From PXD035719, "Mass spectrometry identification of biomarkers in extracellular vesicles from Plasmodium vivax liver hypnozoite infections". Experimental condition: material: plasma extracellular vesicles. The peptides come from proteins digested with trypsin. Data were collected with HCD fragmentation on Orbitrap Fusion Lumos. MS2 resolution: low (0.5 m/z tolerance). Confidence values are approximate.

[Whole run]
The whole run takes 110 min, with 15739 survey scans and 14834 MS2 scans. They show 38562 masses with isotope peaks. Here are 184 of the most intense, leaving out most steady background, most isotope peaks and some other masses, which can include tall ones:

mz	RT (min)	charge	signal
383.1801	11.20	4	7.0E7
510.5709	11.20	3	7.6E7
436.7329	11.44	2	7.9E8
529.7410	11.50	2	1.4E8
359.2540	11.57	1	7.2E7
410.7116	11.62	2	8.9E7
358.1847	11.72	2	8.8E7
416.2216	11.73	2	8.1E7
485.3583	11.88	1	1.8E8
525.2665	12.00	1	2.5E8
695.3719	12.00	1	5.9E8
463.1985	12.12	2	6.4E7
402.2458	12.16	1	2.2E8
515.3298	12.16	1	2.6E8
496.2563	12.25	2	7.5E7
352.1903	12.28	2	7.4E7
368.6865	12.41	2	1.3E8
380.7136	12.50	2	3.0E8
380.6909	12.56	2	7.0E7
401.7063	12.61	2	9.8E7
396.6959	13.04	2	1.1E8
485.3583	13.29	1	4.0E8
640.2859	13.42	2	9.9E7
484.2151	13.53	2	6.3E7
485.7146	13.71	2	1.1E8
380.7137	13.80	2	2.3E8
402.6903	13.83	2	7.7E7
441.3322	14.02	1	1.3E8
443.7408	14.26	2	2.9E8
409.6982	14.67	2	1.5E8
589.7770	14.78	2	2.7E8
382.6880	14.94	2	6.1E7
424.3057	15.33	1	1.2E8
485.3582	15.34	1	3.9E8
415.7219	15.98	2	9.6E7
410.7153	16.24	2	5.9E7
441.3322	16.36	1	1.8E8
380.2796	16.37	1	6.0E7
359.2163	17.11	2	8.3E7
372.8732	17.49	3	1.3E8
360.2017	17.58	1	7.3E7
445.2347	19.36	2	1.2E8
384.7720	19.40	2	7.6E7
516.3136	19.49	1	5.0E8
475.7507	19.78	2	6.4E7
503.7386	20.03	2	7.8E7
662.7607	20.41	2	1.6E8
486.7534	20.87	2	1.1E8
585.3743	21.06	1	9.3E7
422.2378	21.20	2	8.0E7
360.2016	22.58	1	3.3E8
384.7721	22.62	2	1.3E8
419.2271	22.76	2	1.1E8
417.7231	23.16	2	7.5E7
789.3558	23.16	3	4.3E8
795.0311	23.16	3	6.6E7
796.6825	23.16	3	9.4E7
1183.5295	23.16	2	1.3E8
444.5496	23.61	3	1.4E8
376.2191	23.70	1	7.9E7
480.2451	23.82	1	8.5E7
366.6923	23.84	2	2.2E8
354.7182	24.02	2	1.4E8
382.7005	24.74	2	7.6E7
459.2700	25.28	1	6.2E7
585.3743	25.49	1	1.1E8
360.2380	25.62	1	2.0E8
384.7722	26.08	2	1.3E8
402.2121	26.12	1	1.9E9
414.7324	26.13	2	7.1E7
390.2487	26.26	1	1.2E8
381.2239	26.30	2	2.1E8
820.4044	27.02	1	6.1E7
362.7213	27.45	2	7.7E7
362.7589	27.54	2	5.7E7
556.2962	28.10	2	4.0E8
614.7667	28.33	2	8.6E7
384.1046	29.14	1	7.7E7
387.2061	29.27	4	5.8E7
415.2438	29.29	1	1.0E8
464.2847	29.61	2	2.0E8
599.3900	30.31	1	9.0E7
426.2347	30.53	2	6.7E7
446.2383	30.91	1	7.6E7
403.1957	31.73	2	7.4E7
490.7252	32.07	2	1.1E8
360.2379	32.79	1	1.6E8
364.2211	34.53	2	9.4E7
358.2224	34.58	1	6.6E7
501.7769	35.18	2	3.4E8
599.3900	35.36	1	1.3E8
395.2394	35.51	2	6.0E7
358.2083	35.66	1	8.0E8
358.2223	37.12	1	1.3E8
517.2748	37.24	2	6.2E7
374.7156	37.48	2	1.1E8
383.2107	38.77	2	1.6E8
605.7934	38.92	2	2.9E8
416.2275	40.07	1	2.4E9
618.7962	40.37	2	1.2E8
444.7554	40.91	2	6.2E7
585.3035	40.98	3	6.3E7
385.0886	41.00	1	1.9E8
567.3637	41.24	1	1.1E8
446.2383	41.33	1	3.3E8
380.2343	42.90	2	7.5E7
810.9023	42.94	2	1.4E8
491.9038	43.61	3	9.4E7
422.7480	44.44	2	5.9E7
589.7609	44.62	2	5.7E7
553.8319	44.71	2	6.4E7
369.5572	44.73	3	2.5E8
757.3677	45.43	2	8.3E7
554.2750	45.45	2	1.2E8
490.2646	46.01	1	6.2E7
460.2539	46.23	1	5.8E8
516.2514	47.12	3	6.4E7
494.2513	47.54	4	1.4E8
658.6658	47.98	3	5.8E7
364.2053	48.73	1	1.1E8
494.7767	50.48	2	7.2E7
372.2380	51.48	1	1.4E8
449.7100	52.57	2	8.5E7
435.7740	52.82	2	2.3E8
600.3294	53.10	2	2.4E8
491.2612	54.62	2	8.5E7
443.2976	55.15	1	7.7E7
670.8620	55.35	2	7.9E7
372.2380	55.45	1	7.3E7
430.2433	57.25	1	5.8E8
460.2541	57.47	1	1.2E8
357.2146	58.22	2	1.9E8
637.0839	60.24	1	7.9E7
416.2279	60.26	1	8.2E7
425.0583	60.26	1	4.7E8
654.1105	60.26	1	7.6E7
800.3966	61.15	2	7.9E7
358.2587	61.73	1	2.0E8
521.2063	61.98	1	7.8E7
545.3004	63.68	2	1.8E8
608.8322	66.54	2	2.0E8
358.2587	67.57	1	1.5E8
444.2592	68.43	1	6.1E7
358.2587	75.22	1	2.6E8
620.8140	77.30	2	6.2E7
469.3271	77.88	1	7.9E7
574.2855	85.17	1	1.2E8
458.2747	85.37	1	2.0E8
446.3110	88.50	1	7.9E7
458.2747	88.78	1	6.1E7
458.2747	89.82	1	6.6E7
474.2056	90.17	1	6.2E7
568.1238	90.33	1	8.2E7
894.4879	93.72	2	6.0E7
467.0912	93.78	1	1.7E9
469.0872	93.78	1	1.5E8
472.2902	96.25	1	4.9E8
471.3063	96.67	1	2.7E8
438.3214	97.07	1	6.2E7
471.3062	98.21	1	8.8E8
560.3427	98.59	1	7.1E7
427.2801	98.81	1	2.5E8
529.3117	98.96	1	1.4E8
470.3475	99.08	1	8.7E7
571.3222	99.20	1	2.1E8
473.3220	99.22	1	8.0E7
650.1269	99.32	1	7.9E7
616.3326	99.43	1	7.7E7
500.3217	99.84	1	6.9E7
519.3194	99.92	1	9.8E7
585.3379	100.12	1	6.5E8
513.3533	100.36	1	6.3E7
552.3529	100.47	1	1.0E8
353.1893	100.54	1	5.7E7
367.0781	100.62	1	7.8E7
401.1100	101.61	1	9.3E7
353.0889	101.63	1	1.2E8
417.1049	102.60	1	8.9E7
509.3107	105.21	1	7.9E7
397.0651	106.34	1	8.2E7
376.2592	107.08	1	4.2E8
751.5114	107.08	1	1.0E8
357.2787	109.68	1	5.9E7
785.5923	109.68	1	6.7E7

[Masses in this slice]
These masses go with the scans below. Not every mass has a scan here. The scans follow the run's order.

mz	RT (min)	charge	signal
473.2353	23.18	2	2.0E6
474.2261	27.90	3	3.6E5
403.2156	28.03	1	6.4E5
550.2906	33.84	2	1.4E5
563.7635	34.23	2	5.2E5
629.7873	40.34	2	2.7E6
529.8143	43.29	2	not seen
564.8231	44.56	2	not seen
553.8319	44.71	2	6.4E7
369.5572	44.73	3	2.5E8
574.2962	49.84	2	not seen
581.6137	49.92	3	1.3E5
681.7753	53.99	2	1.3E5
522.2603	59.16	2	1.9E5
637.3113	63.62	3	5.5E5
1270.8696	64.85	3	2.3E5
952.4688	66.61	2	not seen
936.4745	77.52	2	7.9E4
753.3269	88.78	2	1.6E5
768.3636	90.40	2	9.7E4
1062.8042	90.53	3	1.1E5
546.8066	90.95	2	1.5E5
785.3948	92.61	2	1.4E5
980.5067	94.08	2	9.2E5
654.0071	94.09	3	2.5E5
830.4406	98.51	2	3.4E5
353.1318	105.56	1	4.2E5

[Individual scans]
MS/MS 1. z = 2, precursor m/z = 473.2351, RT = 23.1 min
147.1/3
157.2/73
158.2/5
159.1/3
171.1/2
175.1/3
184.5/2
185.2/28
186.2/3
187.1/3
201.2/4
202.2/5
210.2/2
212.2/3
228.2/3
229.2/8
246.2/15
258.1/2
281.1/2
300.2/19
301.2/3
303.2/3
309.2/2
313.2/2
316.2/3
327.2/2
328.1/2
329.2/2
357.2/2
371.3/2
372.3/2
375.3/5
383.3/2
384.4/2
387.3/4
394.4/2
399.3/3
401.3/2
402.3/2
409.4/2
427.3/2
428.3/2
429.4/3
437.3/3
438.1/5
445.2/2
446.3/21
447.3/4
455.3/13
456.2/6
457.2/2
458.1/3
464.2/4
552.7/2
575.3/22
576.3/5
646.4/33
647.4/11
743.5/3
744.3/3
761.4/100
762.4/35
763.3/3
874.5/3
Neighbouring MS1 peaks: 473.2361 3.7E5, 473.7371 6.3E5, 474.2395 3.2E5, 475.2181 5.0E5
Best candidate: ALDAEAEAR - 99%
Ion assignments: 175.1 [y1], 246.2 [y2], 375.3 [y3], 446.3 [y4], 575.3 [y5], 646.4 [y6], 761.4 [y7], 874.5 [y8], 185.2 [b2], 300.2 [b3], 371.3 [b4], 228.2 [y2-H2O], 229.2 [y2-NH3], 357.2 [y3-H2O], 428.3 [y4-H2O], 744.3 [y7-NH3], 157.2 [a2], 447.3 [y4 M+1], 576.3 [y5 M+1], 647.4 [y6 M+1], 762.4 [y7 M+1]

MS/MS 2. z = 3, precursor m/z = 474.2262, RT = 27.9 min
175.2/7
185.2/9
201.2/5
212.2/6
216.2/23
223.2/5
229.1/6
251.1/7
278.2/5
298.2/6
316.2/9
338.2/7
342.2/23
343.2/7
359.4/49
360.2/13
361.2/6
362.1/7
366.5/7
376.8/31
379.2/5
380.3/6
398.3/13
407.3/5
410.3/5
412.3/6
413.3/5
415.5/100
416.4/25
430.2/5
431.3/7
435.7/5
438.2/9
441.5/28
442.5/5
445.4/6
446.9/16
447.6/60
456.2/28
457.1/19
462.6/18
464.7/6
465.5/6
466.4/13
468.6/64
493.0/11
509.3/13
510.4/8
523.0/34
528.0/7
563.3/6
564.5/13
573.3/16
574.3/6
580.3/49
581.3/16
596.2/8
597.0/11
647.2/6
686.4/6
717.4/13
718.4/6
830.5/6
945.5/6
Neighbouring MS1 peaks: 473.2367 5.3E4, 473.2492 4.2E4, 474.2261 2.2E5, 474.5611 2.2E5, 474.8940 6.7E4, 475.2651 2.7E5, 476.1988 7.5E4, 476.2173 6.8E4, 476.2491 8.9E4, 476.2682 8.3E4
Best candidate: QTM(ox)VDLHNQYR - 99%
Ion assignments: 175.2 [y1], 338.2 [y2], 466.4 [y3], 580.3 [y4], 717.4 [y5], 359.4 [y5(2+)], 830.5 [y6], 415.5 [y6(2+)], 945.5 [y7], 316.2 [y7(3+)], 523.0 [y8(2+)], 596.2 [y9(2+)], 398.3 [y9(3+)], 212.2 [b2-H2O], 573.3 [b5-H2O], 686.4 [b6-H2O], 468.6 [parent-H2O(3+)], 574.3 [b5-H2O M+1], 581.3 [y4 M+1], 718.4 [y5 M+1]

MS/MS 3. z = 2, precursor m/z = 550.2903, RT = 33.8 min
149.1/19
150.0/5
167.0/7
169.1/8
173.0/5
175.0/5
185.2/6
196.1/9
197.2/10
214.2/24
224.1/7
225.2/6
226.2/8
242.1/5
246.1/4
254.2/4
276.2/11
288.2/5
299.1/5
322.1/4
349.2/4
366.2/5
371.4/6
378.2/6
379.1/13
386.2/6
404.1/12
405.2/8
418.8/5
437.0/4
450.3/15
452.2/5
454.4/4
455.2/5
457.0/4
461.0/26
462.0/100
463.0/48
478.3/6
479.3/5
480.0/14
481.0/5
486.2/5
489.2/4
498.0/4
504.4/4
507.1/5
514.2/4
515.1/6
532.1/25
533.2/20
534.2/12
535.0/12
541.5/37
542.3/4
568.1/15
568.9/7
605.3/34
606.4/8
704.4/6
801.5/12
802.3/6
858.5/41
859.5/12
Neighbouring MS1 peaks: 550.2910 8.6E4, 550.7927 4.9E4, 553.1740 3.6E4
Best candidate: QLGPVAEETR - 99%
Ion assignments: 276.2 [y2], 405.2 [y3], 605.3 [y5], 704.4 [y6], 801.5 [y7], 858.5 [y8], 242.1 [b2], 299.1 [b3], 224.1 [b2-H2O], 378.2 [b4-H2O], 379.1 [b4-NH3], 478.3 [b5-NH3], 214.2 [a2], 541.5 [parent-H2O(2+)], 606.4 [y5 M+1], 802.3 [y7 M+1], 859.5 [y8 M+1]

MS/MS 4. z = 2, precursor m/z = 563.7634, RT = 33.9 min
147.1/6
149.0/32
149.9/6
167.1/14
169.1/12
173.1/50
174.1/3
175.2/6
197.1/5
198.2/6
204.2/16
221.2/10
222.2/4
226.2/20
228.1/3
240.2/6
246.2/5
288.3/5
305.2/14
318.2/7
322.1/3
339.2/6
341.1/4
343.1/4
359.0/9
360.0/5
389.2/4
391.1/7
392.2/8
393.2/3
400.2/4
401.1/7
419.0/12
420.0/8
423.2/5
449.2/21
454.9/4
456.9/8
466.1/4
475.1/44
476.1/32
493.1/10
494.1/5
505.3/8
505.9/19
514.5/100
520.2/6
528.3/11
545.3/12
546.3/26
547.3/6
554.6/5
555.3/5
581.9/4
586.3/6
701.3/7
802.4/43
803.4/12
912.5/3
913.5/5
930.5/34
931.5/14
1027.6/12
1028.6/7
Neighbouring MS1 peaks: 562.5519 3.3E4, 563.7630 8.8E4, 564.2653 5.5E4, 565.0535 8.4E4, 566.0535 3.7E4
Best candidate: VPQTDM(diox)TFR - 90%
Ion assignments: 175.2 [y1], 322.1 [y2], 423.2 [y3], 586.3 [y4], 701.3 [y5], 802.4 [y6], 930.5 [y7], 1027.6 [y8], 514.5 [y8(2+)], 197.1 [b2], 305.2 [y2-NH3], 912.5 [y7-H2O], 913.5 [y7-NH3], 456.9 [y7-H2O(2+)], 169.1 [a2], 803.4 [y6 M+1], 931.5 [y7 M+1], 1028.6 [y8 M+1]

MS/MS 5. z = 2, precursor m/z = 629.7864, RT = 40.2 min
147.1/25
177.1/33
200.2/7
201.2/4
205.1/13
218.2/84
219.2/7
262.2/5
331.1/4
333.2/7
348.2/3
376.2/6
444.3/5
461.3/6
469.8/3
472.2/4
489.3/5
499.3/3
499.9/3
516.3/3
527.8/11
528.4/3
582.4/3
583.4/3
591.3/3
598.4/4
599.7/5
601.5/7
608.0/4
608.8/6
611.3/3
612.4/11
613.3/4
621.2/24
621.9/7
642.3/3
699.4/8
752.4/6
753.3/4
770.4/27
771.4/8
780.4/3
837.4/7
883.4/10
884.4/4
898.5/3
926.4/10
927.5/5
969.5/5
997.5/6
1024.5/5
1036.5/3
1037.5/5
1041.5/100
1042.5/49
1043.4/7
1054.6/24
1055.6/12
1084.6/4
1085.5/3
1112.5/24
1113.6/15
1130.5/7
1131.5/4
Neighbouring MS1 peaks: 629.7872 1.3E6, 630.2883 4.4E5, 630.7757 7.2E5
Best candidate: GFGNIATNEDAK with a sodium ion in place of a proton (+21.982 Da) (unlocalised) - 90%
Ion assignments: 147.1 [y1], 218.2 [y2], 333.2 [y3], 598.4 [y5], 699.4 [y6], 770.4 [y7], 883.4 [y8], 997.5 [y9], 499.3 [y9(2+)], 1054.6 [y10], 527.8 [y10(2+)], 205.1 [b2], 262.2 [b3], 376.2 [b4], 489.3 [b5], 926.4 [b9], 1041.5 [b10], 1112.5 [b11], 200.2 [y2-H2O], 752.4 [y7-H2O], 1036.5 [y10-H2O], 1037.5 [y10-NH3], 472.2 [b5-NH3], 1024.5 [b10-NH3], 177.1 [a2], 348.2 [a4], 461.3 [a5], 898.5 [a9], 1084.6 [a11], 621.2 [parent-H2O(2+)], 771.4 [y7 M+1], 884.4 [y8 M+1], 927.5 [b9 M+1], 1042.5 [b10 M+1], 1055.6 [y10 M+1], 1113.6 [b11 M+1]

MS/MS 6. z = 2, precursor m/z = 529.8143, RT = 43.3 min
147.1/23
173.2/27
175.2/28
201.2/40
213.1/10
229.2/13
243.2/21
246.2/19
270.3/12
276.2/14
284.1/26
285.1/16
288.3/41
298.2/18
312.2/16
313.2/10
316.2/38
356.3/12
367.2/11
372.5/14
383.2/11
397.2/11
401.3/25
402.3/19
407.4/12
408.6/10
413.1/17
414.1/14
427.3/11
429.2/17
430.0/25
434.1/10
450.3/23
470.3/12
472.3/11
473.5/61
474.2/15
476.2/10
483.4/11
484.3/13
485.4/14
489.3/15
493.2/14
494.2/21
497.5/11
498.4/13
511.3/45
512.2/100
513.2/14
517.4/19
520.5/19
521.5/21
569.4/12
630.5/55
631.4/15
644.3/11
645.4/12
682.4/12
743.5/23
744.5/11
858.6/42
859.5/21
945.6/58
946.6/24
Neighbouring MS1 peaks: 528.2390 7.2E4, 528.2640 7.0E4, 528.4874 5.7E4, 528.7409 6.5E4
Best candidate: ISDIIDRVK - 99%
Ion assignments: 147.1 [y1], 246.2 [y2], 402.3 [y3], 517.4 [y4], 630.5 [y5], 743.5 [y6], 372.5 [y6(2+)], 858.6 [y7], 430.0 [y7(2+)], 945.6 [y8], 473.5 [y8(2+)], 201.2 [b2], 316.2 [b3], 298.2 [b3-H2O], 173.2 [a2], 288.3 [a3], 631.4 [y5 M+1], 744.5 [y6 M+1], 859.5 [y7 M+1], 946.6 [y8 M+1]

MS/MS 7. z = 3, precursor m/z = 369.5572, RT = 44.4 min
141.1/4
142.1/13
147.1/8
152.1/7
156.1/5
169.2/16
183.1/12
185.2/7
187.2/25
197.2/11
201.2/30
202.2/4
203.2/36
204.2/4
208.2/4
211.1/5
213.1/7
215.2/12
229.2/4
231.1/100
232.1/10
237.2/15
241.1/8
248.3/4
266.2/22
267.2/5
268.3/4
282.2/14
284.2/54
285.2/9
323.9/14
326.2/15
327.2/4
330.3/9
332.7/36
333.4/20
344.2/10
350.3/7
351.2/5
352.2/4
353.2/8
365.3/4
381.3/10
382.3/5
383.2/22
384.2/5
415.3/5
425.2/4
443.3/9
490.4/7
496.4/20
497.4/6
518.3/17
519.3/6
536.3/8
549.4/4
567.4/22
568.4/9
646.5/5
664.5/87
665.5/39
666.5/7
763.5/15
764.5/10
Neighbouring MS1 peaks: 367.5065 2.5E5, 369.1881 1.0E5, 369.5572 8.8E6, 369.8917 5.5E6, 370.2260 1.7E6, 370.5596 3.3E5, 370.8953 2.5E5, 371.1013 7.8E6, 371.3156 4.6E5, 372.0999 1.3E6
Best candidate: LTEVPALVHK - 99%
Ion assignments: 147.1 [y1], 284.2 [y2], 383.2 [y3], 496.4 [y4], 567.4 [y5], 664.5 [y6], 332.7 [y6(2+)], 763.5 [y7], 215.2 [b2], 344.2 [b3], 443.3 [b4], 266.2 [y2-H2O], 197.2 [b2-H2O], 326.2 [b3-H2O], 425.2 [b4-H2O], 187.2 [a2], 384.2 [y3 M+1], 568.4 [y5 M+1], 665.5 [y6 M+1], 764.5 [y7 M+1]

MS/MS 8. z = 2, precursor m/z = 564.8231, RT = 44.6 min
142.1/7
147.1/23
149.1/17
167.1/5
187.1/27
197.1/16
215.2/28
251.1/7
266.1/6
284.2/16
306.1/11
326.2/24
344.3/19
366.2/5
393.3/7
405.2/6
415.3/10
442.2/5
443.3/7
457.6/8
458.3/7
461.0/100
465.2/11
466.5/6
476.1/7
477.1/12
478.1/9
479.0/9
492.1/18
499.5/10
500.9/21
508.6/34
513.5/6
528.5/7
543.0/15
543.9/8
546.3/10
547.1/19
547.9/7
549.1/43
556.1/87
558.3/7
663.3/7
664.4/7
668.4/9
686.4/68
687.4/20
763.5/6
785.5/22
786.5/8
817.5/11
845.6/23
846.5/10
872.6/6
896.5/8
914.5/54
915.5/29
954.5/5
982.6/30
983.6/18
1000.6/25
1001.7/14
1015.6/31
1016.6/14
Best candidate: unidentified

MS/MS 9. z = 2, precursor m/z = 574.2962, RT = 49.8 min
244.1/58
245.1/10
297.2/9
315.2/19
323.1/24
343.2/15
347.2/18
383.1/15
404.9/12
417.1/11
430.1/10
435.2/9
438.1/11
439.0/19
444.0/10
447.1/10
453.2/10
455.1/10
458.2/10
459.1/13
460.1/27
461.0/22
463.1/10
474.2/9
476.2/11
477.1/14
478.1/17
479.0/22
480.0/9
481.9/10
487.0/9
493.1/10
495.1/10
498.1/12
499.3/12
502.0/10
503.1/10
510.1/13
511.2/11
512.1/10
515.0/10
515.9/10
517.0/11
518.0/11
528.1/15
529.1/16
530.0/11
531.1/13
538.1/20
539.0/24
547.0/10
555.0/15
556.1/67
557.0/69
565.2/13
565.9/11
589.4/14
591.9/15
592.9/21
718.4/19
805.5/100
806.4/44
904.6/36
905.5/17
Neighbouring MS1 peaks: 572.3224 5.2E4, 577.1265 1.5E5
Best candidate: GGEVSEELSLK - 99%
Ion assignments: 347.2 [y3], 589.4 [y5], 718.4 [y6], 805.5 [y7], 904.6 [y8], 244.1 [b3], 343.2 [b4], 430.1 [b5], 315.2 [a4], 806.4 [y7 M+1], 905.5 [y8 M+1]

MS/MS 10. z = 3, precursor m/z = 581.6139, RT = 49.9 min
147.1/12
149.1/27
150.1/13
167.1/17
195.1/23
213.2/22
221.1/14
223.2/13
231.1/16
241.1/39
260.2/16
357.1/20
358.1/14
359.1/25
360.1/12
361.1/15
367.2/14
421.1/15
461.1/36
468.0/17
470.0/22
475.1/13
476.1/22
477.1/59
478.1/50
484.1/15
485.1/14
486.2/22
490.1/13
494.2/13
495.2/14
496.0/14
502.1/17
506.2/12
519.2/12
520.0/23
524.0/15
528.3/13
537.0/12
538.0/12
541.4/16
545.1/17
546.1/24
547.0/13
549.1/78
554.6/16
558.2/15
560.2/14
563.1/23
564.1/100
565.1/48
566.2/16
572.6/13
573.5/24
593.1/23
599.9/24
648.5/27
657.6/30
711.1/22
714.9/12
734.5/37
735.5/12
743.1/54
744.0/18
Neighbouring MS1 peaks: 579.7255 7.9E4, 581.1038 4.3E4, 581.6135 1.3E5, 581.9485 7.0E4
Best candidate: EEGNEM(ox)VHEVDVVIK - 99%
Ion assignments: 147.1 [y1], 260.2 [y2], 359.1 [y3], 573.5 [y5], 470.0 [y8(2+)], 593.1 [y10(2+)], 657.6 [y11(2+)], 743.1 [y13(2+)], 241.1 [b2-H2O], 231.1 [a2]

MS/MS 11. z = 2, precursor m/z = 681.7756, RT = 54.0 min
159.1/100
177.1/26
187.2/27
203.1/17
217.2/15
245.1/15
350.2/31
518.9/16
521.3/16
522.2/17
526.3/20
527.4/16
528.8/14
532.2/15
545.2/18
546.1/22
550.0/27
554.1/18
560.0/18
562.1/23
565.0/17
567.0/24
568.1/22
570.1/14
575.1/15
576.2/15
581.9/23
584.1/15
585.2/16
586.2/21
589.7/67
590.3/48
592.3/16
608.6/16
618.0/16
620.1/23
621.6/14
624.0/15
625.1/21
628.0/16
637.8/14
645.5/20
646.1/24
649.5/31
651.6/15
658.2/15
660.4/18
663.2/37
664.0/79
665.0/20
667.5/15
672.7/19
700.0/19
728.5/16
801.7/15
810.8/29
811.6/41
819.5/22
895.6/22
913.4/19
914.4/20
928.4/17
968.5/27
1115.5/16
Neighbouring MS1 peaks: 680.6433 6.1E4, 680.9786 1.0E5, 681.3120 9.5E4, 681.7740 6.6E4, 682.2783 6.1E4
Best candidate: SDSSGQYENFAAS - 99%
Ion assignments: 177.1 [y2], 203.1 [b2], 562.1 [b6], 968.5 [b9], 1115.5 [b10], 159.1 [y2-H2O], 545.2 [b6-NH3], 672.7 [parent-H2O(2+)]

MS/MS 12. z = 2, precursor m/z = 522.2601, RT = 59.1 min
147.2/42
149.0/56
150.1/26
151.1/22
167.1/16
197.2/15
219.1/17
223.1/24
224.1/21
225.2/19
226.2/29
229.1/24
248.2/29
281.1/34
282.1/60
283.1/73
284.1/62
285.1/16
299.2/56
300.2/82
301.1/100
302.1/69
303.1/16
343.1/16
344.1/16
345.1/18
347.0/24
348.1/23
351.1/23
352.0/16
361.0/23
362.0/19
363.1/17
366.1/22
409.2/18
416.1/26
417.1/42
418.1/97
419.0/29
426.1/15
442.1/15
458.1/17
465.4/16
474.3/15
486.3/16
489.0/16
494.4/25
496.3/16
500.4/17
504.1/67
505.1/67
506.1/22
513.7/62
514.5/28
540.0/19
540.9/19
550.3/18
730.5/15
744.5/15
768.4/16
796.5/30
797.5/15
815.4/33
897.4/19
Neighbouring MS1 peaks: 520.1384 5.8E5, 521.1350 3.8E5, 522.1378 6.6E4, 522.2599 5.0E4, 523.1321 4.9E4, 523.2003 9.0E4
Best candidate: NNALDFVTK with a sodium ion in place of a proton (+21.982 Da); the site is not settled - 90%
Ion assignments: 147.2 [y1], 248.2 [y2], 494.4 [y4], 744.5 [y6], 815.4 [y7], 465.4 [y8(2+)], 229.1 [b2], 300.2 [b3], 550.3 [b5], 796.5 [b7], 897.4 [b8], 282.1 [b3-H2O], 283.1 [b3-NH3], 513.7 [parent-H2O(2+)], 797.5 [b7 M+1]

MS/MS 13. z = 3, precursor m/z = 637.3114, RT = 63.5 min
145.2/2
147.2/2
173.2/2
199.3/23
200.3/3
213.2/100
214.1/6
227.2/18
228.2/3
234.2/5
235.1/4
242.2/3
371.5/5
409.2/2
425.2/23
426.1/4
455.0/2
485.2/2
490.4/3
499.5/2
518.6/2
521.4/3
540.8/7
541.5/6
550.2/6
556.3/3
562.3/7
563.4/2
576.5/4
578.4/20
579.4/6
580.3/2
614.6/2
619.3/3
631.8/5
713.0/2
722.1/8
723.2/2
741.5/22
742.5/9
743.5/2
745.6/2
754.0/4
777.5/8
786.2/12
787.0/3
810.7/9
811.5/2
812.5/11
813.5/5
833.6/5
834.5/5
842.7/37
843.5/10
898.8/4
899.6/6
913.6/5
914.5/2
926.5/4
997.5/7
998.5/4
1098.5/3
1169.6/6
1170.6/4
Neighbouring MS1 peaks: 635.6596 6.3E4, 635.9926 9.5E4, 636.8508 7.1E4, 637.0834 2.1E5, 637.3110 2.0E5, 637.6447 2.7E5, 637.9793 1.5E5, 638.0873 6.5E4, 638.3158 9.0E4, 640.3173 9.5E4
Best candidate: LLLQM(ox)DSSATAYGSTVSK, carrying a sodium ion in place of a proton (+21.982 Da) at an undetermined site - 90%
Ion assignments: 147.2 [y1], 234.2 [y2], 521.4 [y5], 578.4 [y6], 741.5 [y7], 812.5 [y8], 913.6 [y9], 722.1 [y14(2+)], 786.2 [y15(2+)], 842.7 [y16(2+)], 227.2 [b2], 926.5 [b8], 997.5 [b9], 1098.5 [b10], 1169.6 [b11], 540.8 [b10-H2O(2+)], 199.3 [a2], 579.4 [y6 M+1], 742.5 [y7 M+1], 813.5 [y8 M+1], 914.5 [y9 M+1], 998.5 [b9 M+1], 1170.6 [b11 M+1]

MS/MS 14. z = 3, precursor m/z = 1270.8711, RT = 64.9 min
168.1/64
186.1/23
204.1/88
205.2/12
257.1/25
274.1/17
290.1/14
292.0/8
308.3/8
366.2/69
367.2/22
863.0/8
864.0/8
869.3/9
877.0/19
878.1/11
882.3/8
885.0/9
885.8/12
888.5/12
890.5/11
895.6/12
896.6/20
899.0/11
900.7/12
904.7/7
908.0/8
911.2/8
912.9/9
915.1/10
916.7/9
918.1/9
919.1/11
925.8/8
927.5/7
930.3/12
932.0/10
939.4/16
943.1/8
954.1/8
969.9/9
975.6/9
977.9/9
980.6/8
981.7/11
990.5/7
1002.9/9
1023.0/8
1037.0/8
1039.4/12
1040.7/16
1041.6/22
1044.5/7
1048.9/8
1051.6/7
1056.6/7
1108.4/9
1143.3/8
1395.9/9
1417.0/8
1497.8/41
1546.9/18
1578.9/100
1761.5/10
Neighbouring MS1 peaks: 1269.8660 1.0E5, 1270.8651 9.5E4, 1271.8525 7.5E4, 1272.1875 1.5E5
Best candidate: no peptide assigned

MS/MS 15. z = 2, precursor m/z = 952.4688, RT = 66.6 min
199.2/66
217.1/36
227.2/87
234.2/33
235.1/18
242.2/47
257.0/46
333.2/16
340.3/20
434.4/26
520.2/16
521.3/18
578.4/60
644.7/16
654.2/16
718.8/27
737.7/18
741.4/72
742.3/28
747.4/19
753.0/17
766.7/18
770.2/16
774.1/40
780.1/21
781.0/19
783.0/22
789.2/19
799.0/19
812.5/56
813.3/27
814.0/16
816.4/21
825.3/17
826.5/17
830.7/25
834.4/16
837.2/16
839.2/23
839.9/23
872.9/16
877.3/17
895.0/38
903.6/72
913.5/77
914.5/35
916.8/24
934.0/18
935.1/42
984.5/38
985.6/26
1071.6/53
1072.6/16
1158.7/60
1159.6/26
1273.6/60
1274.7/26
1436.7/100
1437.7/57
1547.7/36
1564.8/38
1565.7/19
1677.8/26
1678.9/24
Compared with scan 13, the neutral mass is about 5.99 Da lighter. Shared peaks include scan 13's b2, y2, y5, y6, y7, y8 and y9. Moved by the same mass, divided by the ion's charge: that scan's y14(2+) to 718.8, y15(2+) to 783.0.
Best candidate: LLLQM(diox)DSSATAYGSTVSK - 90%
Ion assignments: 234.2 [y2], 333.2 [y3], 434.4 [y4], 521.3 [y5], 578.4 [y6], 741.4 [y7], 812.5 [y8], 913.5 [y9], 984.5 [y10], 1071.6 [y11], 1158.7 [y12], 1273.6 [y13], 1436.7 [y14], 718.8 [y14(2+)], 1564.8 [y15], 783.0 [y15(2+)], 1677.8 [y16], 227.2 [b2], 340.3 [b3], 1547.7 [y15-NH3], 816.4 [b7-NH3], 199.2 [a2], 742.3 [y7 M+1], 813.3 [y8 M+1], 914.5 [y9 M+1], 985.6 [y10 M+1], 1072.6 [y11 M+1], 1159.6 [y12 M+1], 1274.7 [y13 M+1], 1437.7 [y14 M+1], 1565.7 [y15 M+1], 1678.9 [y16 M+1]

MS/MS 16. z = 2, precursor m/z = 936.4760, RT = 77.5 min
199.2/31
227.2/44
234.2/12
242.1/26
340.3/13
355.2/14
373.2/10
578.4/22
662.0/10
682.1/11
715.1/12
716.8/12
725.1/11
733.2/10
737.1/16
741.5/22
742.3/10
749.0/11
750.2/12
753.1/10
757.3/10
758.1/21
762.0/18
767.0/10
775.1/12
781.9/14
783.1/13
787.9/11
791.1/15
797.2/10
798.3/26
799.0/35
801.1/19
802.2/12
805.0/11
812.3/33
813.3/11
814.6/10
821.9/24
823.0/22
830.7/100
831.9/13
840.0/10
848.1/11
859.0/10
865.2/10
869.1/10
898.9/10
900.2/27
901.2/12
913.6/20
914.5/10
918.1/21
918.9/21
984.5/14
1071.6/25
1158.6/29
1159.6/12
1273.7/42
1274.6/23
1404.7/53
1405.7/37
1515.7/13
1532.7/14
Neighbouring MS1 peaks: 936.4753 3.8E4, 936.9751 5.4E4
Relative to scan 15, the neutral mass is about 31.99 Da lighter. Recurring here: scan 15's y6, y7, y8, y9, y10, y11, y12 and y13. Shifted by that mass, divided by the ion's charge: scan 15's y14 to 1404.7, y15 to 1532.7, y15(2+) to 767.0.
Best candidate: LLLQMDSSATAYGSTVSK - 99%
Ion assignments: 234.2 [y2], 578.4 [y6], 741.5 [y7], 812.3 [y8], 913.6 [y9], 984.5 [y10], 1071.6 [y11], 1158.6 [y12], 1273.7 [y13], 1404.7 [y14], 1532.7 [y15], 767.0 [y15(2+)], 227.2 [b2], 340.3 [b3], 1515.7 [y15-NH3], 199.2 [a2], 742.3 [y7 M+1], 813.3 [y8 M+1], 914.5 [y9 M+1], 1159.6 [y12 M+1], 1274.6 [y13 M+1], 1405.7 [y14 M+1]

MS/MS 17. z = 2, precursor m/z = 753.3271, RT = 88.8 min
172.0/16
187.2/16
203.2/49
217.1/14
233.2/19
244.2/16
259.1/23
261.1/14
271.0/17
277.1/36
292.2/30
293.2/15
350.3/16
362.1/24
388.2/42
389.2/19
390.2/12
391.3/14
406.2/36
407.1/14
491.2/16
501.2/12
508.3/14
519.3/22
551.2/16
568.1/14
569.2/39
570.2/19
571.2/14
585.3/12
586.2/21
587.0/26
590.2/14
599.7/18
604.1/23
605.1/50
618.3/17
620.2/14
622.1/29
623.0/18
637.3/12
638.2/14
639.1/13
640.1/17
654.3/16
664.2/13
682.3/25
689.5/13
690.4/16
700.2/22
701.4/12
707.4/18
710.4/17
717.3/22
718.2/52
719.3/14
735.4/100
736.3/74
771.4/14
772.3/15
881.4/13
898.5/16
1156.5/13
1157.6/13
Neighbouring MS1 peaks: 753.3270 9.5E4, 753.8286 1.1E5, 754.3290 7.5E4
Best candidate: DTYQNLYEEM(ox)LA - 99%
Ion assignments: 203.2 [y2], 350.3 [y3], 771.4 [y6], 217.1 [b2], 508.3 [b4], 622.1 [b5], 735.4 [b6], 898.5 [b7], 1156.5 [b9], 590.2 [y5-H2O], 362.1 [b3-H2O], 491.2 [b4-NH3], 717.3 [b6-H2O], 881.4 [b7-NH3]

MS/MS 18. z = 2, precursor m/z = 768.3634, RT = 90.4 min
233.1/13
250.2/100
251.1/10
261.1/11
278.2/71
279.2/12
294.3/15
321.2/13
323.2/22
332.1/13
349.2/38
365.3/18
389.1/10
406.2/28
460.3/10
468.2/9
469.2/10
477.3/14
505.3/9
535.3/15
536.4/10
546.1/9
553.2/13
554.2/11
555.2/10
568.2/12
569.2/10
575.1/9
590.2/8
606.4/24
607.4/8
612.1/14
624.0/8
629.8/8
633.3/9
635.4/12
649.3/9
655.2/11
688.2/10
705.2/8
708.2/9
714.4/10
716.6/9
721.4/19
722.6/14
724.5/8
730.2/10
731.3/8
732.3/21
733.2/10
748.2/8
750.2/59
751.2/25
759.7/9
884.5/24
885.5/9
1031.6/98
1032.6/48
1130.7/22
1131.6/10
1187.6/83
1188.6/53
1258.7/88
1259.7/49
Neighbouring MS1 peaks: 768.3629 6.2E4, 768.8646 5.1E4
Best candidate: NYAGVFM(diox)DAGLAFK - 90%
Ion assignments: 294.3 [y2], 365.3 [y3], 535.3 [y5], 606.4 [y6], 721.4 [y7], 884.5 [y8], 1031.6 [y9], 1130.7 [y10], 1187.6 [y11], 1258.7 [y12], 629.8 [y12(2+)], 278.2 [b2], 349.2 [b3], 406.2 [b4], 505.3 [b5], 460.3 [y4-H2O], 261.1 [b2-NH3], 332.1 [b3-NH3], 389.1 [b4-NH3], 635.4 [b6-NH3], 250.2 [a2], 321.2 [a3], 477.3 [a5], 759.7 [parent-H2O(2+)], 607.4 [y6 M+1], 885.5 [y8 M+1], 1032.6 [y9 M+1], 1131.6 [y10 M+1], 1188.6 [y11 M+1], 1259.7 [y12 M+1]

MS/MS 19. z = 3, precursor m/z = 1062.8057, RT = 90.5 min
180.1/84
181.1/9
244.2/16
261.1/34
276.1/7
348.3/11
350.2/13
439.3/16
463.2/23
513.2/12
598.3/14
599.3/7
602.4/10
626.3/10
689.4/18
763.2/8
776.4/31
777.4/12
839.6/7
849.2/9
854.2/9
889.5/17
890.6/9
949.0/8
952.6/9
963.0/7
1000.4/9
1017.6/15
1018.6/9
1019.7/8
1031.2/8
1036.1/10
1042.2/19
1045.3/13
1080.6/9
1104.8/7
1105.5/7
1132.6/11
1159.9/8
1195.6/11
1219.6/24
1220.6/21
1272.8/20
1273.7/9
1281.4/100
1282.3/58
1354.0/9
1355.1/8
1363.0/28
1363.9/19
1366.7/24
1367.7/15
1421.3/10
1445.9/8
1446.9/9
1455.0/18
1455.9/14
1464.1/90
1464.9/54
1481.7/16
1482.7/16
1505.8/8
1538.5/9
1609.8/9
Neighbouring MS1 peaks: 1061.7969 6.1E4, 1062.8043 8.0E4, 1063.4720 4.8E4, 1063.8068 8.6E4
Best candidate: IM(ox)SDYPQQFHSNLQDFSDQLSSYYEK - 99%
Ion assignments: 276.1 [y2], 439.3 [y3], 602.4 [y4], 689.4 [y5], 776.4 [y6], 889.5 [y7], 1017.6 [y8], 1132.6 [y9], 1219.6 [y10], 1366.7 [y11], 1481.7 [y12], 1609.8 [y13], 1031.2 [y17(2+)], 1104.8 [y18(2+)], 1281.4 [y21(2+)], 1363.0 [y22(2+)], 1464.1 [y24(2+)], 261.1 [b2], 348.3 [b3], 463.2 [b4], 626.3 [b5], 1000.4 [y8-NH3], 598.3 [a5], 777.4 [y6 M+1], 890.6 [y7 M+1], 1018.6 [y8 M+1], 1220.6 [y10 M+1], 1367.7 [y11 M+1], 1482.7 [y12 M+1]

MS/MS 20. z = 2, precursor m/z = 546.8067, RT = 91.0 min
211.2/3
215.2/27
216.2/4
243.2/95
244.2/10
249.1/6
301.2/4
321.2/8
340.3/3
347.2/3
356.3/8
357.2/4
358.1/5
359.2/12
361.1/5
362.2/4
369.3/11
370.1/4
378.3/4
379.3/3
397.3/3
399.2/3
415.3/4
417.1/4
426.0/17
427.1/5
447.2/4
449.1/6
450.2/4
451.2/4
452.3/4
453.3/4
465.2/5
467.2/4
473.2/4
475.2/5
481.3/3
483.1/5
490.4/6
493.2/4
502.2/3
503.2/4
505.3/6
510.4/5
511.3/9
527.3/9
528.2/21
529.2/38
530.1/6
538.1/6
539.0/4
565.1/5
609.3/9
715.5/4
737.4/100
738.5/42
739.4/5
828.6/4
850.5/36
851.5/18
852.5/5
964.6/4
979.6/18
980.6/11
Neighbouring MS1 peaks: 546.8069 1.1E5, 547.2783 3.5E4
Best candidate: none found

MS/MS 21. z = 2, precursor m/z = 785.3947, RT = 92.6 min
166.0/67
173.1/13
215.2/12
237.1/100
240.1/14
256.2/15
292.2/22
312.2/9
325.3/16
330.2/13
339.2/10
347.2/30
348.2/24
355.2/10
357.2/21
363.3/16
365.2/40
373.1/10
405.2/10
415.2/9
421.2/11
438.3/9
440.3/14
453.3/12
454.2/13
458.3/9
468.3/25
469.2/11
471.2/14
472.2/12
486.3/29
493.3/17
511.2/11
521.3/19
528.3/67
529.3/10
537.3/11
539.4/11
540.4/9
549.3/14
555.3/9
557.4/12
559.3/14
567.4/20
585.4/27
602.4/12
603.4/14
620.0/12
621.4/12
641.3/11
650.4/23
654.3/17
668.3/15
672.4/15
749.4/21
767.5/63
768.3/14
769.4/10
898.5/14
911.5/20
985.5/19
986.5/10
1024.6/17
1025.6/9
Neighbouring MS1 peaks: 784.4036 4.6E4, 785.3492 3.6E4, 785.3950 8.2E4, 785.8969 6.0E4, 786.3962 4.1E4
Best candidate: AALTEVSLGSIYQAM(ox) - 99%
Ion assignments: 166.0 [y1], 237.1 [y2], 365.2 [y3], 528.3 [y4], 641.3 [y5], 898.5 [y8], 985.5 [y9], 256.2 [b3], 357.2 [b4], 486.3 [b5], 585.4 [b6], 672.4 [b7], 347.2 [y3-H2O], 511.2 [y4-NH3], 339.2 [b4-H2O], 468.3 [b5-H2O], 567.4 [b6-H2O], 654.3 [b7-H2O], 767.5 [b8-H2O], 911.5 [b10-H2O], 1024.6 [b11-H2O], 458.3 [a5], 557.4 [a6], 529.3 [y4 M+1], 986.5 [y9 M+1], 1025.6 [b11-H2O M+1]

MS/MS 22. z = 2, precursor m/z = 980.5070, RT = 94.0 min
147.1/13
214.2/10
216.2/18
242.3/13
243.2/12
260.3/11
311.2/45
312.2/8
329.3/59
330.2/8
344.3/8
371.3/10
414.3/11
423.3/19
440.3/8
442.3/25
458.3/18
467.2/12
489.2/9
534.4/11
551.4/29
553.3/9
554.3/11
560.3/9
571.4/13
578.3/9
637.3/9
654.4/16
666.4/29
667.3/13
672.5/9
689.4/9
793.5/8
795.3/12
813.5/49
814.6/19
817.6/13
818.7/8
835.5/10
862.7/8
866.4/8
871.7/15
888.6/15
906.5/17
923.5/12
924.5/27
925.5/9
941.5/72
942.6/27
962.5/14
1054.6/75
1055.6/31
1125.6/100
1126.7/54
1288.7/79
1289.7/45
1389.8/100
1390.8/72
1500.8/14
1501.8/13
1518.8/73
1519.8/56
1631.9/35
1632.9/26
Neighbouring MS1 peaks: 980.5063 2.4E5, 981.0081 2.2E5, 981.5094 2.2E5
Best candidate: LSQLETYAIQFDQYIK - 99%
Ion assignments: 147.1 [y1], 260.3 [y2], 423.3 [y3], 551.4 [y4], 666.4 [y5], 813.5 [y6], 941.5 [y7], 1054.6 [y8], 1125.6 [y9], 1288.7 [y10], 1389.8 [y11], 1518.8 [y12], 1631.9 [y13], 329.3 [b3], 442.3 [b4], 571.4 [b5], 672.5 [b6], 835.5 [b7], 906.5 [b8], 242.3 [y2-H2O], 534.4 [y4-NH3], 923.5 [y7-H2O], 1500.8 [y12-H2O], 871.7 [y14-H2O(2+)], 311.2 [b3-H2O], 553.3 [b5-H2O], 554.3 [b5-NH3], 654.4 [b6-H2O], 817.6 [b7-H2O], 888.6 [b8-H2O], 414.3 [a4], 667.3 [y5 M+1], 814.6 [y6 M+1], 818.7 [b7-H2O M+1], 942.6 [y7 M+1], 1055.6 [y8 M+1], 1126.7 [y9 M+1], 1289.7 [y10 M+1], 1390.8 [y11 M+1], 1519.8 [y12 M+1], 1632.9 [y13 M+1]

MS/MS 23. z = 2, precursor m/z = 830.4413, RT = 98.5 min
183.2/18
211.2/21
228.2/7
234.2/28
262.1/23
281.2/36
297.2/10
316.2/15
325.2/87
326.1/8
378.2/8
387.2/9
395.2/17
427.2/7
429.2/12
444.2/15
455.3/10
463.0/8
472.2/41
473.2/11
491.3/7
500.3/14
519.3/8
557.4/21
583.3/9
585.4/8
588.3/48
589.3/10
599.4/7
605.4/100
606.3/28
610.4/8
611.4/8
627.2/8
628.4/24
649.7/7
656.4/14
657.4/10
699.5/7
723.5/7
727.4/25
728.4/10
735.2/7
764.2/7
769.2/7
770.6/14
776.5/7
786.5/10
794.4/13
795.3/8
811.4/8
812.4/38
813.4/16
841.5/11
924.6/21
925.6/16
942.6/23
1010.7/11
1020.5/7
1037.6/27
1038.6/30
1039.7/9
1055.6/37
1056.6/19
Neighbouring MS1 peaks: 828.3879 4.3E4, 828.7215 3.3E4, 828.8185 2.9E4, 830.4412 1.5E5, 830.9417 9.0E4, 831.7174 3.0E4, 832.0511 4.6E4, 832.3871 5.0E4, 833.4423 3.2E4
Best candidate: APFALQVNTLPLNFD - 99%
Ion assignments: 281.2 [y2], 395.2 [y3], 605.4 [y5], 316.2 [b3], 387.2 [b4], 500.3 [b5], 628.4 [b6], 727.4 [b7], 841.5 [b8], 942.6 [b9], 1055.6 [b10], 378.2 [y3-NH3], 491.3 [y4-NH3], 588.3 [y5-NH3], 610.4 [b6-H2O], 611.4 [b6-NH3], 924.6 [b9-H2O], 1037.6 [b10-H2O], 699.5 [a7], 589.3 [y5-NH3 M+1], 606.3 [y5 M+1], 728.4 [b7 M+1], 1056.6 [b10 M+1]

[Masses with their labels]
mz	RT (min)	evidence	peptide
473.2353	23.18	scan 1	ALDAEAEAR
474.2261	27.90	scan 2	QTM(ox)VDLHNQYR
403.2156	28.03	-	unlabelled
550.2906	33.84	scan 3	QLGPVAEETR
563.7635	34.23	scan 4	VPQTDM(diox)TFR
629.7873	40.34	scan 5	GFGNIATNEDAK plus a sodium ion in place of a proton (+21.982 Da), site not determined
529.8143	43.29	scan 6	ISDIIDRVK
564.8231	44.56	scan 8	unlabelled
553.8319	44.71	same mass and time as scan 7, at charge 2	LTEVPALVHK
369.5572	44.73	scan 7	LTEVPALVHK
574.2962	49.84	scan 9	GGEVSEELSLK
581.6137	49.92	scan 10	EEGNEM(ox)VHEVDVVIK
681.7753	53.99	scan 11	SDSSGQYENFAAS
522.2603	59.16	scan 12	NNALDFVTK plus a sodium ion in place of a proton (+21.982 Da), site not determined
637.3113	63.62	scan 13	LLLQM(ox)DSSATAYGSTVSK, carrying a sodium ion in place of a proton (+21.982 Da) at an undetermined site
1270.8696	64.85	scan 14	unlabelled
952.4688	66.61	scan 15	LLLQM(diox)DSSATAYGSTVSK
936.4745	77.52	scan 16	LLLQMDSSATAYGSTVSK
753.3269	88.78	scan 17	DTYQNLYEEM(ox)LA
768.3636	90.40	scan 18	NYAGVFM(diox)DAGLAFK
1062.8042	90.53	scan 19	IM(ox)SDYPQQFHSNLQDFSDQLSSYYEK
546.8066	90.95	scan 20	unlabelled
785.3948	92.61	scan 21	AALTEVSLGSIYQAM(ox)
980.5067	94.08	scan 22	LSQLETYAIQFDQYIK
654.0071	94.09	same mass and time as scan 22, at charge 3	LSQLETYAIQFDQYIK
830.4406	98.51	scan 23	APFALQVNTLPLNFD
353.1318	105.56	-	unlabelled